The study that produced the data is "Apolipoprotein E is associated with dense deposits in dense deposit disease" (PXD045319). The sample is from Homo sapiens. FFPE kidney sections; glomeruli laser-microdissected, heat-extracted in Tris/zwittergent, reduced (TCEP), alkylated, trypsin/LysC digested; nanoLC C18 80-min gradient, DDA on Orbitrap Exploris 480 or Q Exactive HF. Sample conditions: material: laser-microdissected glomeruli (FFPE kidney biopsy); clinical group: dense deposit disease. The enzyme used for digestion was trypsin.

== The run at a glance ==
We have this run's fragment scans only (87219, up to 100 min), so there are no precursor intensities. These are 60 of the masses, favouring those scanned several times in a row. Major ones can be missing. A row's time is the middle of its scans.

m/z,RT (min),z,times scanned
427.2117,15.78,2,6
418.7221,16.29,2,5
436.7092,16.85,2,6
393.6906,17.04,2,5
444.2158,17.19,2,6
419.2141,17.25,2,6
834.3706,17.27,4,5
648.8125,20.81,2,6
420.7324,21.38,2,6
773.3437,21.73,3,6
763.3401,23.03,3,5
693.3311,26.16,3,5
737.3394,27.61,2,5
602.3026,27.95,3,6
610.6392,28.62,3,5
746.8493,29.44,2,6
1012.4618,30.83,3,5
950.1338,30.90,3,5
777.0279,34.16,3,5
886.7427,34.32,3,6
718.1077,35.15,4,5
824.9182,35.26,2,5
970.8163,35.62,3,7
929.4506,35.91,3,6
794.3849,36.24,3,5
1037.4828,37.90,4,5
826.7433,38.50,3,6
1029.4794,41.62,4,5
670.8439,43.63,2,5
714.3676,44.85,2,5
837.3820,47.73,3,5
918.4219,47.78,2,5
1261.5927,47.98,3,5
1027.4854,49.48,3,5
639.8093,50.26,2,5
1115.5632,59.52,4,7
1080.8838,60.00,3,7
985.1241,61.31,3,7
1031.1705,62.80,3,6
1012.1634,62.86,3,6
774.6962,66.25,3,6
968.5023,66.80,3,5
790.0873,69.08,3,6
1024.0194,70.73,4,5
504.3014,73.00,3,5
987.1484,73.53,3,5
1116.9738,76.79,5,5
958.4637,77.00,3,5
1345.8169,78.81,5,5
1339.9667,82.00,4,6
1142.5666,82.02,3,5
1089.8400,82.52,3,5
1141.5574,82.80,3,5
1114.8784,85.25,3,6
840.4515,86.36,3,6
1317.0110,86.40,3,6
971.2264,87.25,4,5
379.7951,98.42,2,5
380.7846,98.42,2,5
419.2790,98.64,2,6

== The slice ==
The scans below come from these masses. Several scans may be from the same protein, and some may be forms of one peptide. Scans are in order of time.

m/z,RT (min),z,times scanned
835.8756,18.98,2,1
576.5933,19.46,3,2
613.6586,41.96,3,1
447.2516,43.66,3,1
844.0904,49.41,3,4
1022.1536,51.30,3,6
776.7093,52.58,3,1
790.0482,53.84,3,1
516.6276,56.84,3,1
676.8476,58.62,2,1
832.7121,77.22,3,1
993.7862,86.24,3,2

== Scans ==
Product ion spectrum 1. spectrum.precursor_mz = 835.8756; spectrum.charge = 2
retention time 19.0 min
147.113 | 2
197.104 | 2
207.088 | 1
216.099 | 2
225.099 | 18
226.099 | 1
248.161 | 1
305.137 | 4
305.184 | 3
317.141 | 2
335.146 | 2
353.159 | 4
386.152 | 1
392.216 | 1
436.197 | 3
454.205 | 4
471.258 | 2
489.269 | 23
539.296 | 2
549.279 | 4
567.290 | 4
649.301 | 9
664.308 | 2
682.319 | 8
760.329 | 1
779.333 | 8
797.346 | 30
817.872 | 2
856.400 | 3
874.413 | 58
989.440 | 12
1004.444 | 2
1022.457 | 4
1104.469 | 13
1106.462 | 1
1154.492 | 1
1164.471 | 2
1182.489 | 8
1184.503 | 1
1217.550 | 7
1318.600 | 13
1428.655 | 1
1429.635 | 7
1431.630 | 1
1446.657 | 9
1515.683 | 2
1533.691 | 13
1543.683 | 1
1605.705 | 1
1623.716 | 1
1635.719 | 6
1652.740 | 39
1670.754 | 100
Identified fragments: 147.11 y1; 248.16 y2; 305.18 y3; 392.22 y4; 489.27 y5; 649.30 y6; 874.41 y8; 989.44 y9; 1104.47 y10; 1217.55 y11; 1318.60 y12; 1446.66 y13; 1533.69 y14; 225.10 b2; 353.16 b3; 454.21 b4; 567.29 b5; 682.32 b6; 797.35 b7; 1022.46 b9; 1182.49 b10; 471.26 y5-H2O; 760.33 y7-NH3; 856.40 y8-H2O; 1428.66 y13-H2O; 1429.64 y13-NH3; 1515.68 y14-H2O; 207.09 b2-H2O; 335.15 b3-H2O; 436.20 b4-H2O; 549.28 b5-H2O; 664.31 b6-H2O; 779.33 b7-H2O; 1004.44 b9-H2O; 1164.47 b10-H2O; 197.10 a2; 539.30 a5; 1154.49 a10; 1670.75 prec; 216.10 internal SQ; 386.15 internal PQC[Carbamidomethyl]
Proposed peptide: HSQTIDDPQC[Carbamidomethyl]PSGTK
Match confidence: almost certain, 99%
Lower-ranked matches: nothing close

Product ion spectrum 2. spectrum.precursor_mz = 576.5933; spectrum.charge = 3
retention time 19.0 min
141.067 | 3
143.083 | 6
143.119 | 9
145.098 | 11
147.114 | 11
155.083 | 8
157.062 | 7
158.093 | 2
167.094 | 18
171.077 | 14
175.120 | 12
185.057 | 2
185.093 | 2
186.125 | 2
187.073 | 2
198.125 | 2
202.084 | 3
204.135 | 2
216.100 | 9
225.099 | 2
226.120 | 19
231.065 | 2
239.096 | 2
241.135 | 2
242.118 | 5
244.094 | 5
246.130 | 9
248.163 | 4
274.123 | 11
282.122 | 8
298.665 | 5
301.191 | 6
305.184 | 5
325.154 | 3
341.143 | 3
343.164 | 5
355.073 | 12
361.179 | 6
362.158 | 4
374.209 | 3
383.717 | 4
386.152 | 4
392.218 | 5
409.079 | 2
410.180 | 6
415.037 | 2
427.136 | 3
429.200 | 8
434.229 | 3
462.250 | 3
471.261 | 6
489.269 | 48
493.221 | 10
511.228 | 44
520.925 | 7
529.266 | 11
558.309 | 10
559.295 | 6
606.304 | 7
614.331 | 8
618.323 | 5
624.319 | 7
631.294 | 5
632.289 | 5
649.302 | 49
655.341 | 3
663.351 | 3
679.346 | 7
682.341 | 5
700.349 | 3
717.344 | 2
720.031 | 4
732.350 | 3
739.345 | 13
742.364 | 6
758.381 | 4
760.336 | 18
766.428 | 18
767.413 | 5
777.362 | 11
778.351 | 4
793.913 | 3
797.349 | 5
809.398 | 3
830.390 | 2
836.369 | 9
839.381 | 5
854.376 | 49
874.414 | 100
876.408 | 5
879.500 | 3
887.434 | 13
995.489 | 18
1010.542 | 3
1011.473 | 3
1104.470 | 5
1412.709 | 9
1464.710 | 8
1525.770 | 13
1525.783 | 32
Relative to scan 1, this peptide measures about 57.02 Da heavier. Recurring here: that scan's y1, y2, y3, y4, y5, y6, y8 and y10. Moved by the same mass: scan 1's b2 to 282.12, b3 to 410.18, b4 to 511.23, b5 to 624.32, b6 to 739.35.
Identified fragments: 147.11 y1; 248.16 y2; 305.18 y3; 392.22 y4; 489.27 y5; 649.30 y6; 325.15 y6++; 777.36 y7; 874.41 y8; 1104.47 y10; 282.12 b2; 410.18 b3; 511.23 b4; 624.32 b5; 739.35 b6; 854.38 b7; 374.21 y4-H2O; 471.26 y5-H2O; 631.29 y6-H2O; 760.34 y7-NH3; 429.20 y8-NH3++; 493.22 b4-H2O; 606.30 b5-H2O; 836.37 b7-H2O; 167.09 a1; 185.09 internal PS; 198.13 internal PQ-CO; 216.10 internal SQ; 226.12 internal PQ; 343.16 internal PSGT; 386.15 internal PQC[Carbamidomethyl]
Proposed peptide: [Carbamidomethyl]-HSQTIDDPQC[Carbamidomethyl]PSGTK
Match confidence: about even, 55%
Lower-ranked matches: H[Carbamidomethyl]SQTIDDPQC[Carbamidomethyl]PSGTK (less likely, 15%)

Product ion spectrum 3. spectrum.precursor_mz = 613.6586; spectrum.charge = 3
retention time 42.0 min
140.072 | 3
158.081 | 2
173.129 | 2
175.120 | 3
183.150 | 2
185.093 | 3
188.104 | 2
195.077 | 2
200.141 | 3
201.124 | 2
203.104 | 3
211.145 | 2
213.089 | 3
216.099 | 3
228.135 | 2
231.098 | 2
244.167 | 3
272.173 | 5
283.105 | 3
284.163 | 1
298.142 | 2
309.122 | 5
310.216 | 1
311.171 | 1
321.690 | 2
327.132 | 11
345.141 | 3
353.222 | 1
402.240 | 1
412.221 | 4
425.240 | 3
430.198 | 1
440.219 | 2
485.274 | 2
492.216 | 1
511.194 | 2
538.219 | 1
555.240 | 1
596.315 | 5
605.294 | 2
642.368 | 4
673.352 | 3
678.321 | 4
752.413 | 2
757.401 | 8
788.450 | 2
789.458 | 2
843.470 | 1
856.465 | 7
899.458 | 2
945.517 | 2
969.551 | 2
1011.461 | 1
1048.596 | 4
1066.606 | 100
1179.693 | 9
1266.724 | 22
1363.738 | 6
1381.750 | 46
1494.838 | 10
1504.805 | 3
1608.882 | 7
Identified fragments: 175.12 y1; 642.37 y5; 321.69 y5++; 757.40 y6; 856.47 y7; 969.55 y8; 485.27 y8++; 1066.61 y9; 1179.69 y10; 1266.72 y11; 1381.75 y12; 1494.84 y13; 1608.88 y14; 231.10 b2; 345.14 b3; 1048.60 y9-H2O; 1363.74 y12-H2O; 213.09 b2-H2O; 327.13 b3-H2O; 440.22 b4-H2O; 555.24 b5-H2O; 203.10 a2; 173.13 internal SL-CO; 183.15 internal LP-CO; 188.10 internal TN-CO; 200.14 internal NL-CO; 201.12 internal SL; 211.15 internal LP; 216.10 internal TN; 228.14 internal NL; 310.22 internal PLV; 425.24 internal PLVD; 430.20 internal NLDS
Proposed peptide: ETNLDSLPLVDTHSK[Methyl]R
Match confidence: highly likely, 85%
Lower-ranked matches: nothing close

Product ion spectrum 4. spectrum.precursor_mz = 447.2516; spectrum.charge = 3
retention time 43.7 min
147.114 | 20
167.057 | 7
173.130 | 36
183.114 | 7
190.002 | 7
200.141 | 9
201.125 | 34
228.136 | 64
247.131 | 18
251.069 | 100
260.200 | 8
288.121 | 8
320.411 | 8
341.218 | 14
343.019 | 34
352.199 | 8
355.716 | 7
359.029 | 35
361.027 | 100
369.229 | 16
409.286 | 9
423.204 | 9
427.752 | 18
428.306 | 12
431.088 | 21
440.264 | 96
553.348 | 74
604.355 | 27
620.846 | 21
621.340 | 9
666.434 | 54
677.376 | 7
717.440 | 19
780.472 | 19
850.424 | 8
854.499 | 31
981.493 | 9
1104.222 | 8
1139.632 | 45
Identified fragments: 147.11 y1; 260.20 y2; 604.36 y6; 717.44 y7; 854.50 y8; 427.75 y8++; 1139.63 y11; 620.85 y12++; 201.13 b2; 183.11 b2-H2O; 173.13 a2; 228.14 internal IGG; 288.12 internal TGE; 423.20 internal GEVH
Proposed peptide: VTGEVHIGGVMLK
Match confidence: almost certain, 99%
Lower-ranked matches: nothing close

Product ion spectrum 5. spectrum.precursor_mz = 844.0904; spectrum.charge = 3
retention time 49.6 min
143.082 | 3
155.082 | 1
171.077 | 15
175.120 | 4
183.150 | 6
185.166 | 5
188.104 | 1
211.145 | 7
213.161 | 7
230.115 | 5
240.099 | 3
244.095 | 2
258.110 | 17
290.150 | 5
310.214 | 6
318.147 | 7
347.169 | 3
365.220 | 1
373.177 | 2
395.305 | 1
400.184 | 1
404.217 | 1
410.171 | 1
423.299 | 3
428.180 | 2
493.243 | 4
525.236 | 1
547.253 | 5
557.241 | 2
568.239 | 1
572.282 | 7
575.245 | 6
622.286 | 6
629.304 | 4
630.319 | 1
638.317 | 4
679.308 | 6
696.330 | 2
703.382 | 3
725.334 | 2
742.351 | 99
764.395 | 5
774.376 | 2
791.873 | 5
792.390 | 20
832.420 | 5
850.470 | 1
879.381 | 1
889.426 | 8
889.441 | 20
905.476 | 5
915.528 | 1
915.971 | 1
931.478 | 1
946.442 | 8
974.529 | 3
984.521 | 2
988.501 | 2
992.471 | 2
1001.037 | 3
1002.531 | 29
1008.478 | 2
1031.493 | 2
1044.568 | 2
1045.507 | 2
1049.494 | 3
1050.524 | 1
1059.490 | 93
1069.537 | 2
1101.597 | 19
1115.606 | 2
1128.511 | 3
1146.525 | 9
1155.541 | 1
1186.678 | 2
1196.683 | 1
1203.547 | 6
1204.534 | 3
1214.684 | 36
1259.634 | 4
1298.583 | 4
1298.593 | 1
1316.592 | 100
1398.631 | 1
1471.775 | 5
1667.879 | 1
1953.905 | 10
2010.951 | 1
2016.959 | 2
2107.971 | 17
Identified fragments: 175.12 y1; 290.15 y2; 347.17 y3; 572.28 y5; 629.30 y6; 742.35 y7; 889.43 y8; 946.44 y9; 1059.49 y10; 1146.53 y11; 1203.55 y12; 1316.59 y13; 1953.91 y20; 2107.97 y22; 213.16 b2; 310.21 b3; 423.30 b4; 915.53 b10; 1044.57 b11; 1101.60 b12; 1214.68 b13; 1471.78 b16; 1128.51 y11-H2O; 1298.58 y13-H2O; 1196.68 b13-H2O; 185.17 a2; 395.31 a4; 143.08 internal P[Oxidation]G-CO; 155.08 internal PG; 171.08 internal P[Oxidation]G; 183.15 internal PL-CO; 211.15 internal PL; 240.10 internal GAE-H2O; 258.11 internal GAE; 318.15 internal P[Oxidation]GF; 365.22 internal PLPG; 428.18 internal P[Oxidation]GAEG; 493.24 internal PGPP[Oxidation]GA; 525.24 internal PP[Oxidation]GAEG; 568.24 internal P[Oxidation]GPQGD; 575.25 internal P[Oxidation]GSP[Oxidation]GF
Proposed peptide: IVPLPGPP[Oxidation]GAEGLP[Oxidation]GSP[Oxidation]GFP[Oxidation]GPQGDR
Match confidence: about even, 55%
Lower-ranked matches: IVPLP[Oxidation]GPPGAEGLP[Oxidation]GSP[Oxidation]GFP[Oxidation]GPQGDR (less likely, 15%)

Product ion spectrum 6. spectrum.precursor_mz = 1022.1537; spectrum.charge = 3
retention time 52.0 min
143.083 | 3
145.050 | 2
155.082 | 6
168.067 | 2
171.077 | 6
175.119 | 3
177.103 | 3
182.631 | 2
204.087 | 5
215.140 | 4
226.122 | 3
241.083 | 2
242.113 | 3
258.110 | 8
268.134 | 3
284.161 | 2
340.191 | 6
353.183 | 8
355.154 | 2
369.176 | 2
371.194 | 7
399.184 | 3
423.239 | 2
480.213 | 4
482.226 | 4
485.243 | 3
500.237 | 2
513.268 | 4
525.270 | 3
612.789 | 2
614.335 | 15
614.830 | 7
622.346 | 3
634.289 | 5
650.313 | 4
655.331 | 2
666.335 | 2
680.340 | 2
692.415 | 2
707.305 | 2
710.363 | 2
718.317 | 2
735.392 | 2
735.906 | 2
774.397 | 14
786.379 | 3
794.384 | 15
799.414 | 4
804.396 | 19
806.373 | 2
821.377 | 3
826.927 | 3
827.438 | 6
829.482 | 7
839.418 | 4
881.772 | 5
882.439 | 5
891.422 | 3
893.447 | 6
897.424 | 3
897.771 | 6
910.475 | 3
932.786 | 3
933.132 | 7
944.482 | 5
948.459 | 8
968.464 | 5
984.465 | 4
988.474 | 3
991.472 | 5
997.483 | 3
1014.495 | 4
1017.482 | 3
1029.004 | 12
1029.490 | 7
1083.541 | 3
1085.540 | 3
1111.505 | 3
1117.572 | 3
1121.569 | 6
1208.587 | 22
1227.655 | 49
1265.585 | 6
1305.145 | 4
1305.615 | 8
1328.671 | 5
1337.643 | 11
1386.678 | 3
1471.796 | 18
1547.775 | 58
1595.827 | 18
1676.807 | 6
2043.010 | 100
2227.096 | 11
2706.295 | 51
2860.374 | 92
Identified fragments: 175.12 y1; 692.42 y6; 829.48 y7; 1227.66 y11; 614.34 y11++; 1595.83 y15; 826.93 y16++; 1029.00 y20++; 1085.54 y21++; 2227.10 y22; 1305.15 y26++; 2706.30 y27; 2860.37 y29; 1265.59 b14; 177.10 a2; 258.11 internal P[Oxidation]GS; 284.16 internal GLP[Oxidation]; 369.18 internal PP[Oxidation]GT; 371.19 internal LP[Oxidation]GS; 480.21 internal PP[Oxidation]GPD
Proposed peptide: GFPGPP[Oxidation]GPDGLP[Oxidation]GSM[Oxidation]GPP[Oxidation]GTPSVDHGFLVTR
Match confidence: more likely than not, 65%
Lower-ranked matches: nothing close

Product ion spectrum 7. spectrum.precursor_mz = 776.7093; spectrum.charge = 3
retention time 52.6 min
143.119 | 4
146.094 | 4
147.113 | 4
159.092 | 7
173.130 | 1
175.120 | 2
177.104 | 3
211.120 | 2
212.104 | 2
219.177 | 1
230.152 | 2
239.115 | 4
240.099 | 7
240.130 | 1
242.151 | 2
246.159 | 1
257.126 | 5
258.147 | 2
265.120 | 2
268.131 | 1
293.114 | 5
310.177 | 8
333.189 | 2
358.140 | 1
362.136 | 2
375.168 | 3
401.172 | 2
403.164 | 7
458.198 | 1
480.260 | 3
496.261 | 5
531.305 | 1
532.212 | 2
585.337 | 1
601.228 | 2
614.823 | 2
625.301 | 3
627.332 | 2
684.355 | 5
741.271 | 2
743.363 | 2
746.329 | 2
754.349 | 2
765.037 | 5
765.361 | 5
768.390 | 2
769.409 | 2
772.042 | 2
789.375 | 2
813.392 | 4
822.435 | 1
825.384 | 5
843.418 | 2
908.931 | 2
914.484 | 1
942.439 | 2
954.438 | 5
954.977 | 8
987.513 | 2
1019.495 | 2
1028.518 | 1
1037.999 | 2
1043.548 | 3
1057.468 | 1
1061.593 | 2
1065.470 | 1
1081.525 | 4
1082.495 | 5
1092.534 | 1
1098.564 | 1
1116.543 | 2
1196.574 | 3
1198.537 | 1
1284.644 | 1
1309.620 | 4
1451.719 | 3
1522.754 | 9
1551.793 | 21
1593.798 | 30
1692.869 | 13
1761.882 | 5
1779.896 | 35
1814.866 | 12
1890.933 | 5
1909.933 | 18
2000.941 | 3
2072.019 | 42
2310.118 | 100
Identified fragments: 147.11 y1; 310.18 y2; 496.26 y3; 625.30 y4; 754.35 y5; 825.38 y6; 954.44 y7; 1082.50 y8; 1309.62 y10; 1451.72 y11; 1522.75 y12; 1593.80 y13; 1692.87 y14; 1779.90 y15; 954.98 y16++; 2072.02 y17; 257.13 b2; 1065.47 y8-NH3; 1761.88 y15-H2O; 1890.93 y16-H2O; 239.12 b2-H2O; 240.10 b2-NH3; 403.16 b3-NH3; 532.21 b4-NH3; 1116.54 b10-NH3; 614.82 b11-H2O++; 743.36 b13-H2O++; 843.42 b15-H2O++; 1814.87 b16-H2O; 2000.94 b17-H2O; 242.15 internal LQ; 258.15 internal SVA; 265.12 internal YE-CO; 293.11 internal YE; 159.09 W immonium
Proposed peptide: QQYESVAAK[Methyl]NLQEAEEWYK
Match confidence: highly likely, 90%
Lower-ranked matches: nothing close

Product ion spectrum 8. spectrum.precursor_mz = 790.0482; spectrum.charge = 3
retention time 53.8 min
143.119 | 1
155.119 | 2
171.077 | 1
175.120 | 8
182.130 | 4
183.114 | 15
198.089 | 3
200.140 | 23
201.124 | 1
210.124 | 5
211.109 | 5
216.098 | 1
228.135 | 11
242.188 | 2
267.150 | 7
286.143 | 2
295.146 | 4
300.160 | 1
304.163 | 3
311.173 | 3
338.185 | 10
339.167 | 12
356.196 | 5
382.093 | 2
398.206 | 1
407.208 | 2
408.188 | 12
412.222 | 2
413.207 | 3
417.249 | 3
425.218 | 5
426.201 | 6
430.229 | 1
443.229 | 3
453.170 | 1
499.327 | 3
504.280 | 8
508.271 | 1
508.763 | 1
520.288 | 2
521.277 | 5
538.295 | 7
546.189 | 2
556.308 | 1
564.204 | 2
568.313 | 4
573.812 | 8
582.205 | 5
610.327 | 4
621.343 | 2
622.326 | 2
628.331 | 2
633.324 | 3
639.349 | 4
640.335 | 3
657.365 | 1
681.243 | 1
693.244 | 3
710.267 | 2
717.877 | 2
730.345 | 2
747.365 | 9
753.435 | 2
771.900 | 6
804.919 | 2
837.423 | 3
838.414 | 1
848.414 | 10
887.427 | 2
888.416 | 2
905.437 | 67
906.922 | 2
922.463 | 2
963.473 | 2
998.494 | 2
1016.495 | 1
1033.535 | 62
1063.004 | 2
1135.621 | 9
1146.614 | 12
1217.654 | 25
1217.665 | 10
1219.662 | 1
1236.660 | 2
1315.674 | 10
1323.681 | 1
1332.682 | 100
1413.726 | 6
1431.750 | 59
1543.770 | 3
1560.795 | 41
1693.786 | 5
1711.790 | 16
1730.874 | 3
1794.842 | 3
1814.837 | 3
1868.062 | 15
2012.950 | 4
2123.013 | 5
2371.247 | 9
Identified fragments: 175.12 y1; 304.16 y2; 417.25 y3; 504.28 y4; 633.32 y5; 747.37 y6; 848.41 y7; 905.44 y8; 1033.54 y9; 1146.61 y10; 573.81 y10++; 1217.65 y11; 1332.68 y12; 1431.75 y13; 1560.80 y14; 1711.79 y15; 906.92 y16++; 963.47 y17++; 2012.95 y18; 228.14 b2; 356.20 b3; 443.23 b4; 556.31 b5; 657.37 b6; 730.35 y6-NH3; 887.43 y8-H2O; 888.42 y8-NH3; 1543.77 y14-NH3; 771.90 y14-H2O++; 1693.79 y15-H2O; 2123.01 y19-H2O; 210.12 b2-H2O; 211.11 b2-NH3; 338.19 b3-H2O; 339.17 b3-NH3; 425.22 b4-H2O; 426.20 b4-NH3; 538.30 b5-H2O; 639.35 b6-H2O; 640.34 b6-NH3; 200.14 a2; 183.11 internal SL-H2O; 198.09 internal QS-H2O; 201.12 internal SL; 216.10 internal QS; 242.19 internal LK; 286.14 internal VDA; 382.09 internal TC[Trioxidation]E; 430.23 internal QSLT; 453.17 internal SLTC[Trioxidation]
Proposed peptide: QVQSLTC[Trioxidation]EVDALKGTNESLER
Match confidence: highly likely, 90%
Lower-ranked matches: nothing close

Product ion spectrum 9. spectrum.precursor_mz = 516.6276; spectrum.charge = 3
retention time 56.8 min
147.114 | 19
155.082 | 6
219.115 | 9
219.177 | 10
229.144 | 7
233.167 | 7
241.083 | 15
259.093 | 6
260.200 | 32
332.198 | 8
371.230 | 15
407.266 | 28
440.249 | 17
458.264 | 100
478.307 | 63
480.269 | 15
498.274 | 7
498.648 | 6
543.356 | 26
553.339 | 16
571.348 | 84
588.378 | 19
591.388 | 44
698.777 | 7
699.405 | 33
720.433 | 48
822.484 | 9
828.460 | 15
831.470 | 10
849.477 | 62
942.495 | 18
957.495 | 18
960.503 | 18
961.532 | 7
Identified fragments: 147.11 y1; 260.20 y2; 407.27 y3; 478.31 y4; 591.39 y5; 720.43 y6; 849.48 y7; 371.23 b3; 458.26 b4; 571.35 b5; 699.41 b6; 828.46 b7; 957.50 b8; 831.47 y7-H2O; 960.50 y8-NH3; 480.27 y8-H2O++; 440.25 b4-H2O; 553.34 b5-H2O; 543.36 a5; 219.12 internal AF; 241.08 internal EE-H2O; 259.09 internal EE; 332.20 internal IAF
Proposed peptide: K[Methyl]VESLQEEIAFLK
Match confidence: more likely than not, 70%
Lower-ranked matches: KVE[Methyl]SLQEEIAFLK (less likely, 15%)

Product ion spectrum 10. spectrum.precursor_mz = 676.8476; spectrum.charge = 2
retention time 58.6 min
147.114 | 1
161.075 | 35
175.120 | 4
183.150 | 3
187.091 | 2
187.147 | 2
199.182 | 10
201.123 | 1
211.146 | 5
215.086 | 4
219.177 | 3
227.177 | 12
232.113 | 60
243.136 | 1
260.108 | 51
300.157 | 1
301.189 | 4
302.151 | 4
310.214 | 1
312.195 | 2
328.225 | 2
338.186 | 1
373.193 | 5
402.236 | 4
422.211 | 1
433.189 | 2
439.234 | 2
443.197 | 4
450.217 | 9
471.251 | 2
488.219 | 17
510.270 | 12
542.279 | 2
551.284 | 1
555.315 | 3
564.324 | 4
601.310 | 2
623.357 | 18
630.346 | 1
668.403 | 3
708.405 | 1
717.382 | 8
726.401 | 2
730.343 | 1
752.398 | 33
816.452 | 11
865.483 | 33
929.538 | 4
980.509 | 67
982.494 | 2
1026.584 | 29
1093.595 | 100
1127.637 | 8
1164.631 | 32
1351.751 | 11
Identified fragments: 175.12 y1; 338.19 y2; 439.23 y3; 510.27 y4; 623.36 y5; 752.40 y6; 865.48 y7; 980.51 y8; 1093.60 y9; 1164.63 y10; 260.11 b2; 373.19 b3; 488.22 b4; 601.31 b5; 730.34 b6; 161.08 a1; 232.11 a2; 243.14 internal IE; 300.16 internal ALD; 471.25 internal LDIE
Proposed peptide: [Carbamidomethyl]-MALDIEIATYR
Match confidence: highly likely, 85%
Lower-ranked matches: nothing close

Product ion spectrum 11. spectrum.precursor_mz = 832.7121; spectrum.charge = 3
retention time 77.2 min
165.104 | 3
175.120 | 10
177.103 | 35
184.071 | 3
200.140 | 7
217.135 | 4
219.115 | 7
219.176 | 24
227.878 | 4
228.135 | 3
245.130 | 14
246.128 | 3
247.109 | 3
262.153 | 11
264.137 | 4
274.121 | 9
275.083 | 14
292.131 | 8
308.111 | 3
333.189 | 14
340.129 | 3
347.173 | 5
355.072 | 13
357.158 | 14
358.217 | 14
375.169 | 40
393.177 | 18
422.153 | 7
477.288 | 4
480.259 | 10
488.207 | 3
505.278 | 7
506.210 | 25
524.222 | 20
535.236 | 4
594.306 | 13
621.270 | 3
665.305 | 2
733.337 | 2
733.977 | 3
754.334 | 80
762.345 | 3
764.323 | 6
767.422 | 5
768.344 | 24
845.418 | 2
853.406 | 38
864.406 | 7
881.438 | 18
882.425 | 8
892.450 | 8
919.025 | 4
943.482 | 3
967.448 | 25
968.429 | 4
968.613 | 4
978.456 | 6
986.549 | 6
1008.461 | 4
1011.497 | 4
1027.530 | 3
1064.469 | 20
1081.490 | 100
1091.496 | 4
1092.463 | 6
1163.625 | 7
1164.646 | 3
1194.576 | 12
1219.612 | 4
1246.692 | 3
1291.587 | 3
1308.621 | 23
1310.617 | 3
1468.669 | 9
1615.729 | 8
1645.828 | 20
Identified fragments: 175.12 y1; 262.15 y2; 333.19 y3; 480.26 y4; 594.31 y5; 754.33 y6; 853.41 y7; 967.45 y8; 1081.49 y9; 1194.58 y10; 1308.62 y11; 1468.67 y12; 1615.73 y13; 292.13 b2; 393.18 b3; 524.22 b4; 621.27 b5; 768.34 b6; 881.44 b7; 245.13 y2-NH3; 1064.47 y9-NH3; 1291.59 y11-NH3; 978.46 y16-NH3++; 274.12 b2-H2O; 375.17 b3-H2O; 506.21 b4-H2O; 177.10 a1; 264.14 a2; 200.14 internal NI-CO; 219.12 internal FA; 228.14 internal NI; 275.08 internal C[Carbamidomethyl]N; 308.11 internal FC[Carbamidomethyl]; 358.22 internal PFL; 422.15 internal FC[Carbamidomethyl]N; 535.24 internal LFC[Carbamidomethyl]N
Proposed peptide: [Carbamidomethyl]-FSTMPFLFC[Carbamidomethyl]NINNVC[Carbamidomethyl]NFASR
Match confidence: more likely than not, 75%
Lower-ranked matches: nothing close

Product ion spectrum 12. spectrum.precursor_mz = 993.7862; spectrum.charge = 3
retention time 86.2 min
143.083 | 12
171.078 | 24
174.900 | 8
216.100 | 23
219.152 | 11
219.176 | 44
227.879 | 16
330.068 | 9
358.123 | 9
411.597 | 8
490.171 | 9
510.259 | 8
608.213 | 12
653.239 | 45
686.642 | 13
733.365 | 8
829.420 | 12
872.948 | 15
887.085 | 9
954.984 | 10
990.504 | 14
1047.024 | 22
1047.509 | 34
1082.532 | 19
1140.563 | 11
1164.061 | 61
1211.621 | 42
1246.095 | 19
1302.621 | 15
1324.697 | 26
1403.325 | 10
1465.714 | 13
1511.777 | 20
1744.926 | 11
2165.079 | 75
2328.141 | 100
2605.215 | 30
Identified fragments: 1140.56 y9; 1211.62 y10; 1324.70 y11; 829.42 y13++; 872.95 y14++; 1047.02 y17++; 1082.53 y18++; 1164.06 y19++; 1302.62 y21++; 216.10 b2; 490.17 b4; 653.24 b5; 358.12 b3-H2O
Proposed peptide: [Carbamidomethyl]-GTC[Carbamidomethyl]NYYANAYSFWLATIERSEMFK
Match confidence: less likely, 35%
Lower-ranked matches: nothing close

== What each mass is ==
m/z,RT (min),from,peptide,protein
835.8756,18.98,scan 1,HSQTIDDPQC[Carbamidomethyl]PSGTK,COL4A1
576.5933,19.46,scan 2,[Carbamidomethyl]-HSQTIDDPQC[Carbamidomethyl]PSGTK (uncertain),"COL4A1, if the peptide is right"
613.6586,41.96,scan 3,ETNLDSLPLVDTHSK[Methyl]R,VIM
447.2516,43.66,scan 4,VTGEVHIGGVMLK,FERMT2
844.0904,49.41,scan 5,IVPLPGPP[Oxidation]GAEGLP[Oxidation]GSP[Oxidation]GFP[Oxidation]GPQGDR (uncertain),"COL4A1, if the peptide is right"
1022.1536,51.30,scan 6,GFPGPP[Oxidation]GPDGLP[Oxidation]GSM[Oxidation]GPP[Oxidation]GTPSVDHGFLVTR (uncertain),"COL4A1, if the peptide is right"
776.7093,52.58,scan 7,QQYESVAAK[Methyl]NLQEAEEWYK,VIM
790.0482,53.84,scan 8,QVQSLTC[Trioxidation]EVDALKGTNESLER,VIM
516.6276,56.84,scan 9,K[Methyl]VESLQEEIAFLK (site uncertain),VIM
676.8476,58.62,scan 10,[Carbamidomethyl]-MALDIEIATYR,VIM (or a close relative)
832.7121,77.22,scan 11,[Carbamidomethyl]-FSTMPFLFC[Carbamidomethyl]NINNVC[Carbamidomethyl]NFASR (uncertain),"COL4A1, if the peptide is right"
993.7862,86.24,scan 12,[Carbamidomethyl]-GTC[Carbamidomethyl]NYYANAYSFWLATIERSEMFK (only a guess),"COL4A1, if the peptide is right"

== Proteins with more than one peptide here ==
- Scans 3, 7, 8, 9 and 10: 5 peptides of Vimentin (VIM, P08670). These scans cover residues 223-235, 274-292, 322-342, 391-401 and 425-440 of its 466 residues. 1 of the peptides could also come from a close relative.